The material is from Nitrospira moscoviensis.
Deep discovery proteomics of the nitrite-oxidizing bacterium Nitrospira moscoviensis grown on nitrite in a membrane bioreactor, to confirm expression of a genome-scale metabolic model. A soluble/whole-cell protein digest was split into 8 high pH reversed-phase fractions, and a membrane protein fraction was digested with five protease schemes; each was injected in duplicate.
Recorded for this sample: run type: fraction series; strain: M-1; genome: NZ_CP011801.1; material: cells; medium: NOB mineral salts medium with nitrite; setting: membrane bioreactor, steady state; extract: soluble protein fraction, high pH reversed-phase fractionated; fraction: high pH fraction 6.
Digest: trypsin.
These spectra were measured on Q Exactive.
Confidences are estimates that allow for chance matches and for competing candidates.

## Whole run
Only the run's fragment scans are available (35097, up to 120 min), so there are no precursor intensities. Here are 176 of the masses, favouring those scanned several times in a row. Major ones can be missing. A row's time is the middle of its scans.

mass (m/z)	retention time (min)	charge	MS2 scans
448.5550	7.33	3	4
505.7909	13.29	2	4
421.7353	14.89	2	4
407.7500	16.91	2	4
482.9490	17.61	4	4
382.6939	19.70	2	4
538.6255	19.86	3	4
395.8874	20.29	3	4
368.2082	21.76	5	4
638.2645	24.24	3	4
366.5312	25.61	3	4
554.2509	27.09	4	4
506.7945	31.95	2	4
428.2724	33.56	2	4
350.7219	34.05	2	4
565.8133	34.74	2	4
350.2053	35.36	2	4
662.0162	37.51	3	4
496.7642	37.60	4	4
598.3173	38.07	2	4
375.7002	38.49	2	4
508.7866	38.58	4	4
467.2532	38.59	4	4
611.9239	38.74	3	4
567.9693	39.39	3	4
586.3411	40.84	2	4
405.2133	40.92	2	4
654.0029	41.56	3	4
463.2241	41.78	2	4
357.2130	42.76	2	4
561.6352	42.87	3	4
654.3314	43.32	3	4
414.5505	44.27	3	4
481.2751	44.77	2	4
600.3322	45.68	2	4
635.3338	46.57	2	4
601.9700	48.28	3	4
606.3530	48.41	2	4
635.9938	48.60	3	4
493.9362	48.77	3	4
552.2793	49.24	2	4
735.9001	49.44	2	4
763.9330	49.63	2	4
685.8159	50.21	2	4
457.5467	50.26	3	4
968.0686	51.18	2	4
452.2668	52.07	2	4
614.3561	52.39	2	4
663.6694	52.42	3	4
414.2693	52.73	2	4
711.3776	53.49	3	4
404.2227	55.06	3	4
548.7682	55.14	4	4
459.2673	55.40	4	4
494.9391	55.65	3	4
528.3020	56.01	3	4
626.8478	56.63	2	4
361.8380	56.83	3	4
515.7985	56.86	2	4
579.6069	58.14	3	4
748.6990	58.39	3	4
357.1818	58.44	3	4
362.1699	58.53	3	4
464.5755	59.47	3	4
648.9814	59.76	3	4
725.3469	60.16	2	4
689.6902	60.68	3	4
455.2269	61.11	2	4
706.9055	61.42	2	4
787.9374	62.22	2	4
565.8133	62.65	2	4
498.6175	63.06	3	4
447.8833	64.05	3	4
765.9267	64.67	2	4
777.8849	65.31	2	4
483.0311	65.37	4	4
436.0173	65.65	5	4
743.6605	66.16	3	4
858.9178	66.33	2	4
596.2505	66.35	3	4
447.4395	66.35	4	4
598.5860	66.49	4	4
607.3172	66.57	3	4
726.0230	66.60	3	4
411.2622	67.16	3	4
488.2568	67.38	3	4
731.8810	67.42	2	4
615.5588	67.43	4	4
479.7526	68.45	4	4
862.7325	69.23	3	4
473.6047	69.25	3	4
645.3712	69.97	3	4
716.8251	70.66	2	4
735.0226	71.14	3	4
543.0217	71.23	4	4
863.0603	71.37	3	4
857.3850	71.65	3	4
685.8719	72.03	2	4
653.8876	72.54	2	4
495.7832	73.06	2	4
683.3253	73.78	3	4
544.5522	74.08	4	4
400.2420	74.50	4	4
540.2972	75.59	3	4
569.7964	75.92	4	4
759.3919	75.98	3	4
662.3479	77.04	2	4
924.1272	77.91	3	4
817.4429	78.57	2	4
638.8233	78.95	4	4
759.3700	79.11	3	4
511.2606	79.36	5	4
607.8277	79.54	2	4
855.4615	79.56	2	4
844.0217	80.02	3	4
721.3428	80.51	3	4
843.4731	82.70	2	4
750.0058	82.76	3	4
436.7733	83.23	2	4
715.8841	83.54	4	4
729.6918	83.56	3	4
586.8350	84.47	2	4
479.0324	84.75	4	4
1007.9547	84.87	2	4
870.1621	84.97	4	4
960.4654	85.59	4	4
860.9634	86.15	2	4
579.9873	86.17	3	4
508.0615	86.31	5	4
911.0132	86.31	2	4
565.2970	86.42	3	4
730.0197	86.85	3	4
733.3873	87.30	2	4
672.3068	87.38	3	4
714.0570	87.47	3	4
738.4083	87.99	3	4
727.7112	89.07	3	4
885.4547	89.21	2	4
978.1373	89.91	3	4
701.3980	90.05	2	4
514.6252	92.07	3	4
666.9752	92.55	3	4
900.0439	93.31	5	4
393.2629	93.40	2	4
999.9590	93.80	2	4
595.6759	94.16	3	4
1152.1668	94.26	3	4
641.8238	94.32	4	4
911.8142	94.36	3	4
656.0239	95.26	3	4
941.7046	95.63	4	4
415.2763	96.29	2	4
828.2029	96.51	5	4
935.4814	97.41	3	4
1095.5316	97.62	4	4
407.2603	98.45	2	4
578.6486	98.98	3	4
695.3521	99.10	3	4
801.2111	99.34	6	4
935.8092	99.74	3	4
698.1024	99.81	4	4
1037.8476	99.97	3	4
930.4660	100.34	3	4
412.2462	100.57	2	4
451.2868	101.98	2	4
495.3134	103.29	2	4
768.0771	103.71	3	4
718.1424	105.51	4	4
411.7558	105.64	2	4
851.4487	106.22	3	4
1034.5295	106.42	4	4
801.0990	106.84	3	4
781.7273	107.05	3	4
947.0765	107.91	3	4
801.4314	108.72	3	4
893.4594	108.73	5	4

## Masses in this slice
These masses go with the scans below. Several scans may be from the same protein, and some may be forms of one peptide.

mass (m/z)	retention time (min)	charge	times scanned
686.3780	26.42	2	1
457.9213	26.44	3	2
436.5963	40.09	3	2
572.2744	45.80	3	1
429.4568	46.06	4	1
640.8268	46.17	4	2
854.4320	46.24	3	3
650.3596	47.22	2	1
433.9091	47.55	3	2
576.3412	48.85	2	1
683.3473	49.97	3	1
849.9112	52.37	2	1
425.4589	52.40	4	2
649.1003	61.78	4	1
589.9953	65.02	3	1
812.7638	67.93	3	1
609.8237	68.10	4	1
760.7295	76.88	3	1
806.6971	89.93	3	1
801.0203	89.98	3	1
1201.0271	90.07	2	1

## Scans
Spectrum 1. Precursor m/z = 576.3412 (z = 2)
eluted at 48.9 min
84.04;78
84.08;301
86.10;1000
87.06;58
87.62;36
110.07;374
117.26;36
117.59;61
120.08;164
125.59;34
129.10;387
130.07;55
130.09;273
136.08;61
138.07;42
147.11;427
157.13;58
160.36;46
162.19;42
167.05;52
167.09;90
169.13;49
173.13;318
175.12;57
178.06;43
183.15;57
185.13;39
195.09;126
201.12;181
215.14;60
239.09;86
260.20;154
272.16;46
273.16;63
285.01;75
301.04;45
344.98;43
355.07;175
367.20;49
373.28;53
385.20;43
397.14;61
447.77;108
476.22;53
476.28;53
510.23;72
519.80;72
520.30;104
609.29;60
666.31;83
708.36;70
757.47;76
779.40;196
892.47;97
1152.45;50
Sequence: LSGHDVVAILK (0.99)
Fragment ions: imm. K-17 at 84.08, imm. L/I at 86.10, imm. H at 110.07, y1-18 at 129.10, y1-17 at 130.09, y1 at 147.11, int AI-28 at 157.13, int GH-28 at 167.09, a2 at 173.13, int AI at 185.13, int GH at 195.09, b2 at 201.12, y2 at 260.20, y3 at 373.28, int DVVA at 385.20, int SGHD at 397.14, y8^2 at 447.77, y9^2 at 476.28, b5 at 510.23, y10^2 at 519.80, b6 at 609.29, b7 at 708.36, y7 at 757.47, b8 at 779.40, b9 at 892.47

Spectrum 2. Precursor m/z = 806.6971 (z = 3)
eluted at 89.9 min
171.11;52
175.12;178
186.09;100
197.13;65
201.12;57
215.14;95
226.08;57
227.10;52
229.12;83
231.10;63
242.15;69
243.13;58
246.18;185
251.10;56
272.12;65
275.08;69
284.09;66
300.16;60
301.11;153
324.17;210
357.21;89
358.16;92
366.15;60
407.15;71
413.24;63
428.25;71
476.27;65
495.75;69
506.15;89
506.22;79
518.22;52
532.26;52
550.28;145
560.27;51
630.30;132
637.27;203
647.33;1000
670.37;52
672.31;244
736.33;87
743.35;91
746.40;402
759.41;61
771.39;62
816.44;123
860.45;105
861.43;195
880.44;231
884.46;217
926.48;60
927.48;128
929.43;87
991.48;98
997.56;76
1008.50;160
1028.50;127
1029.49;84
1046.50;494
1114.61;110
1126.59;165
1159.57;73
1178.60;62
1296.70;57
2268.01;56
Sequence: VGDYAM(+15.99)VGGC(+57.02)C(+57.02)AIGQDVPPFMR picked at isotope +2 (0.90)
Fragment ions: int IG at 171.11, y1 at 175.12, int GQ at 186.09, int VP at 197.13, int AIG at 242.15, b3 at 272.12, int GGC(+57.02) at 275.08, int GQD at 301.11, y5^2 at 324.17, int GDYA at 407.15, b5 at 506.22, y4-18 at 532.26, y4 at 550.28, y5-17 at 630.30, y5 at 647.33, y6 at 746.40, y7 at 861.43, y9-18 at 1028.50, y9-17 at 1029.49, y9 at 1046.50, y10 at 1159.57

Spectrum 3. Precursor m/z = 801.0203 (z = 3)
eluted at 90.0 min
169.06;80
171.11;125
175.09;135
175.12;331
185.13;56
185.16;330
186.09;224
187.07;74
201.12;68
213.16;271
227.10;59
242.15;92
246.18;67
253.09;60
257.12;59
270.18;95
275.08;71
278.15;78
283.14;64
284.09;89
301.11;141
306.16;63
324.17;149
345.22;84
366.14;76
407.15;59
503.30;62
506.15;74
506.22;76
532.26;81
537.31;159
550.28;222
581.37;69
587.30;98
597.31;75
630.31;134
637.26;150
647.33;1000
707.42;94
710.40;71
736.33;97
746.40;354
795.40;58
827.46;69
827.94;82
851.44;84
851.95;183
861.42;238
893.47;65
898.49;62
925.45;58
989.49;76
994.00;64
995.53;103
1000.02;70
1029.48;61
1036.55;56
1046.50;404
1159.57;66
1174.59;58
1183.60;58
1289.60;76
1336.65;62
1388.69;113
Sequence: VGDYAMVGGC(+57.02)C(+57.02)AIGQDVPPFMR picked at isotope +1 (0.99)
Fragment ions: int IG at 171.11, y1 at 175.12, int AI at 185.13, int GQ at 186.09, int AIG at 242.15, int GGC(+57.02) at 275.08, int GQD at 301.11, y2 at 306.16, y5^2 at 324.17, b5 at 506.22, y4 at 550.28, y5-17 at 630.31, b6 at 637.26, y5 at 647.33, b7 at 736.33, y6 at 746.40, y7 at 861.42, y8 at 989.49, y9-17 at 1029.48, y9 at 1046.50

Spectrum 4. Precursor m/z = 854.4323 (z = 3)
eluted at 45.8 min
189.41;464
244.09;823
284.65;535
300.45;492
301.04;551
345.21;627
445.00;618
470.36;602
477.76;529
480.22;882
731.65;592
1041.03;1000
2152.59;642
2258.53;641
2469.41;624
Sequence: NEVHPFASIGGPPQHLGYKGEPTK picked at isotope +1 (0.60); or none of these (0.40)
Fragment ions: b2 at 244.09, y3 at 345.21, b4 at 480.22, y20^2 at 1041.03

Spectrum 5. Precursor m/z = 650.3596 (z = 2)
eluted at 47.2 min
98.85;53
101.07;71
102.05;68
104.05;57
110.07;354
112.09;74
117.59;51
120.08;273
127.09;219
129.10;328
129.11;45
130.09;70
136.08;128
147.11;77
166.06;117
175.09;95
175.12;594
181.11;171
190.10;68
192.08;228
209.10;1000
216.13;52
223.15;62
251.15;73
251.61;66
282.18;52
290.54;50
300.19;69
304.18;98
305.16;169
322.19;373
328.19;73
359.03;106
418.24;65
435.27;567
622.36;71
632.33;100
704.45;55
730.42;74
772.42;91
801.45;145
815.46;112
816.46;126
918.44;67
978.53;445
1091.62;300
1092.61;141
Sequence: AHLYGLNSVGLR (0.90)
Fragment ions: imm. H at 110.07, imm. R-17 at 112.09, imm. Y at 136.08, y1 at 175.12, a2 at 181.11, b2 at 209.10, int HL-28 at 223.15, int HL at 251.15, b3-18 at 304.18, b3 at 322.19, y8 at 815.46, y9 at 978.53, y10 at 1091.62

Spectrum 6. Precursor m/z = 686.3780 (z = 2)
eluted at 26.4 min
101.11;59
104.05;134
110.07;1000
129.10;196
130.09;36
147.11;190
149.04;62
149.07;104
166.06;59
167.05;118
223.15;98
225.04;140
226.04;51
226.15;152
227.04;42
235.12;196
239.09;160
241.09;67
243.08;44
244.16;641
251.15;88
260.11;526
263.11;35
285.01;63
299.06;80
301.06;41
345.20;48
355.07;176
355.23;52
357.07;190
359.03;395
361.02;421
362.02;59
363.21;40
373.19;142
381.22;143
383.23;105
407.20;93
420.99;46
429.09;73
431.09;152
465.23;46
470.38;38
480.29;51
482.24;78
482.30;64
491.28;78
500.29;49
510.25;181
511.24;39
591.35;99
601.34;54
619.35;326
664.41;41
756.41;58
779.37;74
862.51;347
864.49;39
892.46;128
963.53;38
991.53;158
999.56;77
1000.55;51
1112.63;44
Sequence: MQIHPTAIVHPK (0.99)
Fragment ions: imm. K at 101.11, imm. M at 104.05, imm. H at 110.07, y1-18 at 129.10, y1-17 at 130.09, y1 at 147.11, int IH-28 at 223.15, y2-18 at 226.15, int HP at 235.12, b2-17 at 243.08, y2 at 244.16, int IH at 251.15, b2 at 260.11, a3 at 345.20, y3-18 at 363.21, b3 at 373.19, y3 at 381.22, y7^2 at 383.23, int HPTA at 407.20, y4 at 480.29, y9-18^2 at 491.28, y9^2 at 500.29, b4 at 510.25, int PTAIVH at 619.35, y6 at 664.41, b7 at 779.37, y8 at 862.51, b8 at 892.46, b9 at 991.53, y9 at 999.56

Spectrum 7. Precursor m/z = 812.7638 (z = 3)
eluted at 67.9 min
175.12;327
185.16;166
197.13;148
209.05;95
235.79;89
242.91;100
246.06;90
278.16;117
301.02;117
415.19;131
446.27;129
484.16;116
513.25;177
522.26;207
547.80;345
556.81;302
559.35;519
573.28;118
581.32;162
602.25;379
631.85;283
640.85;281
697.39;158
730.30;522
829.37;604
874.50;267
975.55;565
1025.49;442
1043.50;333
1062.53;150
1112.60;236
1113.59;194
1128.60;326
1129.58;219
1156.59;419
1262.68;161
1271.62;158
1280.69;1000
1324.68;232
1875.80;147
Sequence: RGSEGDQVLTIPAHTSLDLGTLR (0.99)
Fragment ions: y1 at 175.12, b8^2 at 415.19, y4 at 446.27, b10-18^2 at 513.25, b10^2 at 522.26, y10-18^2 at 547.80, y10^2 at 556.81, y5 at 559.35, b6 at 602.25, y12-18^2 at 631.85, y12^2 at 640.85, y13^2 at 697.39, b7 at 730.30, b8 at 829.37, y8 at 874.50, y9 at 975.55, b10-18 at 1025.49, b10 at 1043.50, y10 at 1112.60, a11 at 1128.60, b11 at 1156.59, y12-18 at 1262.68, y12 at 1280.69, b13 at 1324.68

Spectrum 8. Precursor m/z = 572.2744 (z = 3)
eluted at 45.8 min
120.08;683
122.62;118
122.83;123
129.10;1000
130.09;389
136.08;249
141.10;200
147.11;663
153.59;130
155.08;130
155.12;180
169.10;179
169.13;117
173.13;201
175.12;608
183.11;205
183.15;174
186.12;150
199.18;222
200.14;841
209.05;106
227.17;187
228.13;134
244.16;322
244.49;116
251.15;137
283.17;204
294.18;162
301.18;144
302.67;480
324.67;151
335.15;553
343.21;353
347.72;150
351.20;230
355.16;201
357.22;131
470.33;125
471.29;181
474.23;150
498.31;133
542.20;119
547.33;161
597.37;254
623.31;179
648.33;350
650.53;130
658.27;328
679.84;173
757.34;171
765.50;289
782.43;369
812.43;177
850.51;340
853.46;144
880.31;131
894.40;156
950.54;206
Sequence: NILM(+15.99)AYVHVAHDC(+57.02)R (0.90)
Fragment ions: imm. Y at 136.08, y1 at 175.12, a2 at 200.14, b2 at 228.13, y2 at 335.15, y5 at 658.27, y6 at 757.34, y7 at 894.40

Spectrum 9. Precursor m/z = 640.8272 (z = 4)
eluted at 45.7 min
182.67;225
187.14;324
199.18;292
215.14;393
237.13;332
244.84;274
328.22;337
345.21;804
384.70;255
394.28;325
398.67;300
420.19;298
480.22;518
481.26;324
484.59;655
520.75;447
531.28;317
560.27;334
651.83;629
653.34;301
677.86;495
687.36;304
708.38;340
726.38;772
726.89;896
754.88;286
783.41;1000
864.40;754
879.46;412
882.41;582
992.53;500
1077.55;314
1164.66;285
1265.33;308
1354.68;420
Sequence: NEVHPFASIGGPPQHLGYKGEPTK (0.90)
Fragment ions: int VH at 237.13, y3 at 345.21, b4 at 480.22, y13^3 at 484.59, y5 at 531.28, y12^2 at 677.86, y13^2 at 726.38, y13^2 iso1 at 726.89, y14^2 at 754.88, y15^2 at 783.41, b8-18 at 864.40, y8 at 879.46, b8 at 882.41, y9 at 992.53

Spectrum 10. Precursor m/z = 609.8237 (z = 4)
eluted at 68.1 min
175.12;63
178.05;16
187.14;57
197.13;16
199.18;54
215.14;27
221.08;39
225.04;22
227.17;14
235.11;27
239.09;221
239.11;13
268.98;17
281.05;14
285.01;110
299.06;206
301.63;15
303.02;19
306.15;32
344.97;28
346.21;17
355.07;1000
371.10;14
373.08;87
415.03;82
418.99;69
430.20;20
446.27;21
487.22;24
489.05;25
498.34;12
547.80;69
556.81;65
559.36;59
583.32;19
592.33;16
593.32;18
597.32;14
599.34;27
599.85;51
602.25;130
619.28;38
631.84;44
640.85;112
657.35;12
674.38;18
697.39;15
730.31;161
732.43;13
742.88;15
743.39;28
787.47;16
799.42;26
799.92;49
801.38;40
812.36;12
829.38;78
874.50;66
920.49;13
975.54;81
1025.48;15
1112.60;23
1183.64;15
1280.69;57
The same neutral mass as scan 7, at another charge and at about the same time. Recurring here: scan 7's y5, y8, y9, y10, y10^2, y12, y12^2 and y13^2.
Sequence: RGSEGDQVLTIPAHTSLDLGTLR (0.99)
Fragment ions: y1 at 175.12, b5-18^2 at 235.11, b6^2 at 301.63, int PAH at 306.15, b4 at 430.20, y4 at 446.27, b5 at 487.22, y10-18^2 at 547.80, y10^2 at 556.81, y5 at 559.36, y11-18^2 at 583.32, b6 at 602.25, y12-18^2 at 631.84, y12^2 at 640.85, y6-17 at 657.35, y6 at 674.38, y13^2 at 697.39, b7 at 730.31, y7 at 787.47, a8 at 801.38, b8 at 829.38, y8 at 874.50, y9 at 975.54, y10 at 1112.60, y11 at 1183.64, y12 at 1280.69

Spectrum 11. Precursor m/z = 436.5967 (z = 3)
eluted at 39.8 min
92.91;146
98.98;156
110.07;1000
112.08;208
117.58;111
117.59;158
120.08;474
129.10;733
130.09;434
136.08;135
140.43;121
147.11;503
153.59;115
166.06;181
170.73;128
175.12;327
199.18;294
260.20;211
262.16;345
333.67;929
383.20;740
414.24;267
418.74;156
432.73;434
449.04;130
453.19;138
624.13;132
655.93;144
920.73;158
Sequence: RLSGHDVVAILK (0.99)
Fragment ions: imm. H at 110.07, y1-18 at 129.10, y1-17 at 130.09, y1 at 147.11, y2 at 260.20, b6^2 at 333.67, b7^2 at 383.20, b4 at 414.24, b8^2 at 432.73

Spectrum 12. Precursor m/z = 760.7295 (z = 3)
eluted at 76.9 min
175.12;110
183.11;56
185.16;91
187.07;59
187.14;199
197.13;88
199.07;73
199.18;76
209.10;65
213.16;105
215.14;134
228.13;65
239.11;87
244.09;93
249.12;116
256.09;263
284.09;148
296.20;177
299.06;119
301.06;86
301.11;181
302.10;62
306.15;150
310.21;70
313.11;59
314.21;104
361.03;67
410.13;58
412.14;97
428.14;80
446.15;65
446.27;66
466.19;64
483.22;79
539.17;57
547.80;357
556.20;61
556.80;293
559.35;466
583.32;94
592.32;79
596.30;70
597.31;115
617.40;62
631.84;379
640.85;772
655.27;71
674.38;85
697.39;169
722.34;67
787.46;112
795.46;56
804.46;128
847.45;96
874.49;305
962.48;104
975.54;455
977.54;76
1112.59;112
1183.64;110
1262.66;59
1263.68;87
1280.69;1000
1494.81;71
Relative to scan 10, this peptide measures about 156.10 Da lighter. Shared peaks include that scan's y8, y9, y10, y10^2, y11, y12, y12^2 and y13^2. Shifted by that mass: that scan's b6 to 446.15 (b5 here).
Sequence: GSEGDQVLTIPAHTSLDLGTLR (0.99)
Fragment ions: y1 at 175.12, int VL-28 at 185.16, int EG at 187.07, int LT-28 at 187.14, int LT-18 at 197.13, int AH at 209.10, int VL at 213.16, int LT at 215.14, int QV at 228.13, int HT at 239.11, int DQ at 244.09, b3-18 at 256.09, int EGD-18 at 284.09, int VLT-18 at 296.20, int GDQ at 301.11, int EGD at 302.10, int PAH at 306.15, b4-18 at 313.11, int VLT at 314.21, b5-18 at 428.14, b5 at 446.15, y4 at 446.27, y10-18^2 at 547.80, b6-18 at 556.20, y10^2 at 556.80, y5 at 559.35, y11-18^2 at 583.32, y11^2 at 592.32, y12-18^2 at 631.84, y12^2 at 640.85, b7-18 at 655.27, y6 at 674.38, y13^2 at 697.39, y7 at 787.46, y15-18^2 at 795.46, y15^2 at 804.46, y8 at 874.49, y9 at 975.54, y10 at 1112.59, y11 at 1183.64, y12-18 at 1262.66, y12-17 at 1263.68, y12 at 1280.69, y14 at 1494.81

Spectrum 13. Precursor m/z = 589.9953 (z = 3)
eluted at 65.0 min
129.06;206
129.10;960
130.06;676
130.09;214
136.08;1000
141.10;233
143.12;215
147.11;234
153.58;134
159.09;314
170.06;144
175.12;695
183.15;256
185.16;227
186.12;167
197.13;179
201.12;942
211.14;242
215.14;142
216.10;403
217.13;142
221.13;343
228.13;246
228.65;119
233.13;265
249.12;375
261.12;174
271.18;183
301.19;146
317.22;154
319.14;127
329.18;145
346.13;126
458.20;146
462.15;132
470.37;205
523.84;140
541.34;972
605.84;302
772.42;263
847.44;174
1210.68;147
Sequence: no confident match

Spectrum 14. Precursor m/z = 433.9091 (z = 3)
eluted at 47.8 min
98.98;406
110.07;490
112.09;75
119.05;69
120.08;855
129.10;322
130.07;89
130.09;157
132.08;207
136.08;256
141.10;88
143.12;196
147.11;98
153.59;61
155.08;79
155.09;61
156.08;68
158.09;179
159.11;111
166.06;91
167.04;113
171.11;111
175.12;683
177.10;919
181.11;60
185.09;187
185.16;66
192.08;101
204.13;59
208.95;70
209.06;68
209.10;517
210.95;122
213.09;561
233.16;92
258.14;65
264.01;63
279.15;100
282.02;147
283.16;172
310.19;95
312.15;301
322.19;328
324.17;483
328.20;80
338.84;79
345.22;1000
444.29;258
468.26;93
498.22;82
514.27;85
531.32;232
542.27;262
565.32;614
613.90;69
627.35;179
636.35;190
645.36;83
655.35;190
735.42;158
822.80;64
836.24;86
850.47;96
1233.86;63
Same neutral mass as scan 5, at another charge. Shared peaks include scan 5's b2, b3 and y1.
Sequence: AHLYGLNSVGLR (0.99)
Fragment ions: imm. H at 110.07, imm. R-17 at 112.09, imm. Y at 136.08, y1-17 at 158.09, y1 at 175.12, a2 at 181.11, b2 at 209.10, b3 at 322.19, y3-17 at 328.20, y3 at 345.22, y4 at 444.29, a5 at 514.27, y5 at 531.32, b5 at 542.27, y6-18 at 627.35, y6 at 645.36, b6 at 655.35

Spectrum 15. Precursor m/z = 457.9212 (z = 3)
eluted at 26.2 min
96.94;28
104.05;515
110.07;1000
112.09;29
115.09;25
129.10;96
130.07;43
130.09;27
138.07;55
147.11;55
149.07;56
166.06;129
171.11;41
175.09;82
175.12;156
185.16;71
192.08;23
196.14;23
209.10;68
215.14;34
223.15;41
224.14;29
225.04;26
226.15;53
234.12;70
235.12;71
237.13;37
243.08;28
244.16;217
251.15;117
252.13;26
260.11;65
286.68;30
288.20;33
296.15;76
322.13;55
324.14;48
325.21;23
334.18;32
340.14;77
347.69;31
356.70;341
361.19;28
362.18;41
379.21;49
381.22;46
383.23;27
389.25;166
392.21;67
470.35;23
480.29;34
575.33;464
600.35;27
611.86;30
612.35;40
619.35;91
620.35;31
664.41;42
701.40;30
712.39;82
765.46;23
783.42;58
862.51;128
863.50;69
The same neutral mass as scan 6, in a different charge state and at about the same time. Shared peaks include scan 6's b2, y1, y2, y3, y4, y6, y7^2 and y8.
Sequence: MQIHPTAIVHPK (0.99)
Fragment ions: imm. M at 104.05, imm. H at 110.07, y1-18 at 129.10, y1-17 at 130.09, y1 at 147.11, int IH-28 at 223.15, y2-18 at 226.15, int HP at 235.12, int VH at 237.13, b2-17 at 243.08, y2 at 244.16, int IH at 251.15, b2 at 260.11, int VHP at 334.18, int QIH at 379.21, y3 at 381.22, y7^2 at 383.23, y4 at 480.29, y11-18^2 at 611.86, y11-17^2 at 612.35, int PTAIVH at 619.35, y6 at 664.41, y7 at 765.46, y8 at 862.51
Likely interfering peptide: MAHWTIR (2+), giving y1 at 175.12, y2 at 288.20, b3 at 340.14, y3 at 389.25, y4 at 575.33, y5 at 712.39, y6 at 783.42

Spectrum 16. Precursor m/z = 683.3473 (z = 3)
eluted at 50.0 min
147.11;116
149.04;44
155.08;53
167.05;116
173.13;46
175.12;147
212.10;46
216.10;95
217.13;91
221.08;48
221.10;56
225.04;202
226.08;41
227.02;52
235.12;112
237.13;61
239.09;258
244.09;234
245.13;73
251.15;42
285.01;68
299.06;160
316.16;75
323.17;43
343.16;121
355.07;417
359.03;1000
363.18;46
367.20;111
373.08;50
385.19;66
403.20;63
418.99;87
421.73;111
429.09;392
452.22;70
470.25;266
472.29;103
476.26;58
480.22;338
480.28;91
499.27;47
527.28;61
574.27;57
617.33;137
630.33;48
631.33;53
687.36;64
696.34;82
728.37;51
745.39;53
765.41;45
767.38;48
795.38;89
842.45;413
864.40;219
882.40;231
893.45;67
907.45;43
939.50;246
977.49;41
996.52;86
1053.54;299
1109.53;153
Against scan 9, this peptide measures about 512.26 Da lighter. Shared peaks include scan 9's b4 and b8. Shifted by that mass, divided by the ion's charge: that scan's y8 to 367.20 (y3 here), y9 to 480.28 (y4 here), y12^2 to 421.73 (y7^2 here), y13^2 to 470.25 (y8^2 here), y15^2 to 527.28 (y10^2 here).
Sequence: NEVHPFASIGGPPQHLGYK (0.99)
Fragment ions: y1 at 147.11, int GP at 155.08, int GGP at 212.10, a2 at 216.10, int PF-28 at 217.13, b2-18 at 226.08, int HP at 235.12, int VH at 237.13, b2 at 244.09, int PF at 245.13, int HL at 251.15, int PFA at 316.16, int PPQ at 323.17, b3 at 343.16, int PQH at 363.18, y3 at 367.20, int PFAS at 403.20, y7^2 at 421.73, a4 at 452.22, y8^2 at 470.25, int PQHL at 476.26, b4 at 480.22, y4 at 480.28, y10^2 at 527.28, y5 at 617.33, int PQHLGY at 696.34, y6-17 at 728.37, y6 at 745.39, a7 at 767.38, b7 at 795.38, y7 at 842.45, b8-18 at 864.40, b8 at 882.40, y8 at 939.50, b9-18 at 977.49, y9 at 996.52, y10 at 1053.54, b11 at 1109.53

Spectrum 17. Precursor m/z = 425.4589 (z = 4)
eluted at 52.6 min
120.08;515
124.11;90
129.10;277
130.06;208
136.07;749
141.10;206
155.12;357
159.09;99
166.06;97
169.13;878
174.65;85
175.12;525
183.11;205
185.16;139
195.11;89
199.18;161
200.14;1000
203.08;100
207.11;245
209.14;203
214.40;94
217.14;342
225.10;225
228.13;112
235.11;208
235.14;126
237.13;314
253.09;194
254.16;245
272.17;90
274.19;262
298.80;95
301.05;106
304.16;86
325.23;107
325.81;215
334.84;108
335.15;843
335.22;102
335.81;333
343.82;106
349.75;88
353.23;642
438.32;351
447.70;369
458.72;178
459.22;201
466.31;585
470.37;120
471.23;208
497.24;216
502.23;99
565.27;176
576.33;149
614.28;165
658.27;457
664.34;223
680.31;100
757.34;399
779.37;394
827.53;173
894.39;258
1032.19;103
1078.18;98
Compared with scan 8, this peptide measures about 15.99 Da lighter. Shared peaks include scan 8's b2, y1, y2, y5, y6 and y7.
Sequence: NILMAYVHVAHDC(+57.02)R (0.99)
Fragment ions: imm. Y at 136.07, y1 at 175.12, a2 at 200.14, b2 at 228.13, y7^3 at 298.80, y2 at 335.15, y7^2 at 447.70, int AYVH at 471.23, y8^2 at 497.24, y10^2 at 614.28, y5 at 658.27, y6 at 757.34, y7 at 894.39
Likely interfering peptide: RPVLILSHDVFNER (4+), giving b2 at 254.16, y2 at 304.16, b3 at 353.23, b4 at 466.31, y4 at 565.27, y5 at 664.34, y6 at 779.37

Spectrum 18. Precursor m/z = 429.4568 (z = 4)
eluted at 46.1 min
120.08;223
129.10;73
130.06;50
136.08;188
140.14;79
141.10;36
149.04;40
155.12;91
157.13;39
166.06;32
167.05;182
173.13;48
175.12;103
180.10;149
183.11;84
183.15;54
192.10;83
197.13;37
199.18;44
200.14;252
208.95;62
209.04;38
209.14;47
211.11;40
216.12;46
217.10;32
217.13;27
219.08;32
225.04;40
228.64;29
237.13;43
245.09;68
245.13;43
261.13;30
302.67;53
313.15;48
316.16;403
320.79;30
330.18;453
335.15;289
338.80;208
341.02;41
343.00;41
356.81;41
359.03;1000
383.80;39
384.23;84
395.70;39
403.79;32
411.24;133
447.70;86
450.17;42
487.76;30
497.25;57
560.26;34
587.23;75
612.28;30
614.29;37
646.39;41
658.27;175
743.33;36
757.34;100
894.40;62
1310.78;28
The same neutral mass as scan 8, at another charge and at about the same time. Shared peaks include that scan's y1, y2, y5, y6 and y7.
Sequence: NILM(+15.99)AYVHVAHDC(+57.02)R (0.99)
Fragment ions: imm. Y at 136.08, y1 at 175.12, a2 at 200.14, b2-17 at 211.11, y2 at 335.15, y7^2 at 447.70, y3 at 450.17, y4 at 587.23, y10^2 at 614.29, y5 at 658.27, y6 at 757.34, y7 at 894.40

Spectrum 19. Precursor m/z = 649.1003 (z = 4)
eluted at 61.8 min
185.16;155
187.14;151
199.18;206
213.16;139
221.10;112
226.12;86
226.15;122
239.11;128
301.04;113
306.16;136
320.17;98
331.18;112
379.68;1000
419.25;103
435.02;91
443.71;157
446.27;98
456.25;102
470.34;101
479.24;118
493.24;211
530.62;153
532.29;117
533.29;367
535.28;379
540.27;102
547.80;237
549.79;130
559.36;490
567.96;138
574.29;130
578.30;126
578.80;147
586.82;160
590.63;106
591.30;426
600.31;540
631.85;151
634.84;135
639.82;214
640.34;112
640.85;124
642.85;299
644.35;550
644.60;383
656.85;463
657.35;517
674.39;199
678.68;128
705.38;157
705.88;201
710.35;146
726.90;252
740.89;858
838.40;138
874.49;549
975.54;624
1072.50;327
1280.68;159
Sequence: RRGSEGDQVLTIPAHTSLDLGTLR picked at isotope +1 (0.99)
Fragment ions: int VL-28 at 185.16, int VL at 213.16, int HT-18 at 221.10, int HT at 239.11, b7^2 at 379.68, b8^2 at 443.71, y4 at 446.27, b9^2 at 493.24, y10-18^2 at 547.80, b10^2 at 549.79, y5 at 559.36, b11-18^2 at 591.30, b11^2 at 600.31, y12-18^2 at 631.85, b18^3 at 640.34, y12^2 at 640.85, parent-18^4 at 644.35, parent-17^4 at 644.60, b12^2 at 656.85, y6-17 at 657.35, y6 at 674.39, b19^3 at 678.68, b13^2 at 705.38, b13^2 iso1 at 705.88, b14^2 at 740.89, y8 at 874.49, y9 at 975.54, y12 at 1280.68

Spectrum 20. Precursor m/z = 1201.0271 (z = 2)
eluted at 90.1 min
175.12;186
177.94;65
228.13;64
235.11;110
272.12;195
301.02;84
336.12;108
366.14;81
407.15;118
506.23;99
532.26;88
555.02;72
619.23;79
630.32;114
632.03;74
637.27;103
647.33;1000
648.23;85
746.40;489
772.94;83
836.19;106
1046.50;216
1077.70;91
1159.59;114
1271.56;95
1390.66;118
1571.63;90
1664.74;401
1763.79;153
Sequence: VGDYAMVGGC(+57.02)C(+57.02)AIGQDVPPFMR picked at isotope +1 (0.90)
Fragment ions: y1 at 175.12, int YA at 235.11, b3 at 272.12, int GDY at 336.12, int YAM at 366.14, b5 at 506.23, y5-17 at 630.32, b6 at 637.27, y5 at 647.33, y6 at 746.40, y9 at 1046.50, y10 at 1159.59, y12 at 1390.66, y15 at 1664.74, y16 at 1763.79

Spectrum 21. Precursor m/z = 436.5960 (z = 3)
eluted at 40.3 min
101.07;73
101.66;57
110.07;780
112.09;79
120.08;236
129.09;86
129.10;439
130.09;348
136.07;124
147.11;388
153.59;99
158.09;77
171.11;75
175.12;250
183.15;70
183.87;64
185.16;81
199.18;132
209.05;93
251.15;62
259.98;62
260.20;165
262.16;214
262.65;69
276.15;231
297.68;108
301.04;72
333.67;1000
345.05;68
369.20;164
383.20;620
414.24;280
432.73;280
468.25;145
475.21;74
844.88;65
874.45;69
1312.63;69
Same precursor as scan 11 and at about the same time. Shared peaks include that scan's b4, b6^2, b7^2, b8^2, y1 and y2.
Sequence: RLSGHDVVAILK (0.99)
Fragment ions: imm. H at 110.07, imm. R-17 at 112.09, y1-18 at 129.10, y1-17 at 130.09, y1 at 147.11, int VA at 171.11, y2 at 260.20, b5^2 at 276.15, b6^2 at 333.67, b7^2 at 383.20, b4 at 414.24, b8^2 at 432.73, b9^2 at 468.25

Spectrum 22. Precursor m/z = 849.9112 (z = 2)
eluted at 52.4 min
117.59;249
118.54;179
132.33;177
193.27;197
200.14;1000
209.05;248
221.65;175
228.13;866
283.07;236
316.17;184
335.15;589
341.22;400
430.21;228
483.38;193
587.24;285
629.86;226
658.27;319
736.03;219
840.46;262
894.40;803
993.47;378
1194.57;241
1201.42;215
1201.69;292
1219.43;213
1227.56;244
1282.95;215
The same neutral mass as scan 17, at another charge and at about the same time. The peaks in common include that scan's b2, y2, y5 and y7.
Sequence: NILMAYVHVAHDC(+57.02)R (0.99)
Fragment ions: a2 at 200.14, b2 at 228.13, y2 at 335.15, b3 at 341.22, y4 at 587.24, y5 at 658.27, y7 at 894.40, y8 at 993.47, y10 at 1227.56

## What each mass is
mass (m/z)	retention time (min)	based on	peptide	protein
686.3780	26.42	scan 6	MQIHPTAIVHPK	lpxA
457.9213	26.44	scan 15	MQIHPTAIVHPK	lpxA
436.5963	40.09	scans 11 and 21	RLSGHDVVAILK	YcfA family protein (A0A0K2GJP0)
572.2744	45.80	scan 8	NILM(+15.99)AYVHVAHDC(+57.02)R	lpxA
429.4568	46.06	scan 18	NILM(+15.99)AYVHVAHDC(+57.02)R	lpxA
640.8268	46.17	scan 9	NEVHPFASIGGPPQHLGYKGEPTK	lpxA
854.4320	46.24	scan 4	NEVHPFASIGGPPQHLGYKGEPTK picked at isotope +1 (uncertain)	lpxA, if the peptide is right
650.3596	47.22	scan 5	AHLYGLNSVGLR	lpxA
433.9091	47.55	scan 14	AHLYGLNSVGLR	lpxA
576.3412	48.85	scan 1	LSGHDVVAILK	YcfA family protein (A0A0K2GJP0)
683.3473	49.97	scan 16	NEVHPFASIGGPPQHLGYK	lpxA
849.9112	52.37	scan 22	NILMAYVHVAHDC(+57.02)R	lpxA
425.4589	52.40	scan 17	NILMAYVHVAHDC(+57.02)R	lpxA
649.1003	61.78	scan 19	RRGSEGDQVLTIPAHTSLDLGTLR picked at isotope +1	YcfA family protein (A0A0K2GJP0)
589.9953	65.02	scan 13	unassigned	-
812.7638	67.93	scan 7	RGSEGDQVLTIPAHTSLDLGTLR	YcfA family protein (A0A0K2GJP0)
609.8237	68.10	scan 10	RGSEGDQVLTIPAHTSLDLGTLR	YcfA family protein (A0A0K2GJP0)
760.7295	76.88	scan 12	GSEGDQVLTIPAHTSLDLGTLR	YcfA family protein (A0A0K2GJP0)
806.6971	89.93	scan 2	VGDYAM(+15.99)VGGC(+57.02)C(+57.02)AIGQDVPPFMR picked at isotope +2	lpxA
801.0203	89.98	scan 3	VGDYAMVGGC(+57.02)C(+57.02)AIGQDVPPFMR picked at isotope +1	lpxA
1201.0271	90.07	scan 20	VGDYAMVGGC(+57.02)C(+57.02)AIGQDVPPFMR picked at isotope +1	lpxA

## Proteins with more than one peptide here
- Scans 1, 7, 10, 11, 12, 19 and 21: 5 peptides of YcfA family protein (NITMOv2_4788, A0A0K2GJP0). These scans cover residues 6-17 and 35-58 of its 80 residues.
- Scans 2, 3, 5, 6, 8, 9, 14, 15, 16, 17, 18, 20 and 22: 6 peptides of Acyl-[acyl-carrier-protein]--UDP-N-acetylglucosamine O-acyltransferase (lpxA, A0A0K2GG54). These scans cover residues 1-12, 55-78, 110-123, 160-181 and 188-199 of its 270 residues. Scan 4 may belong here too.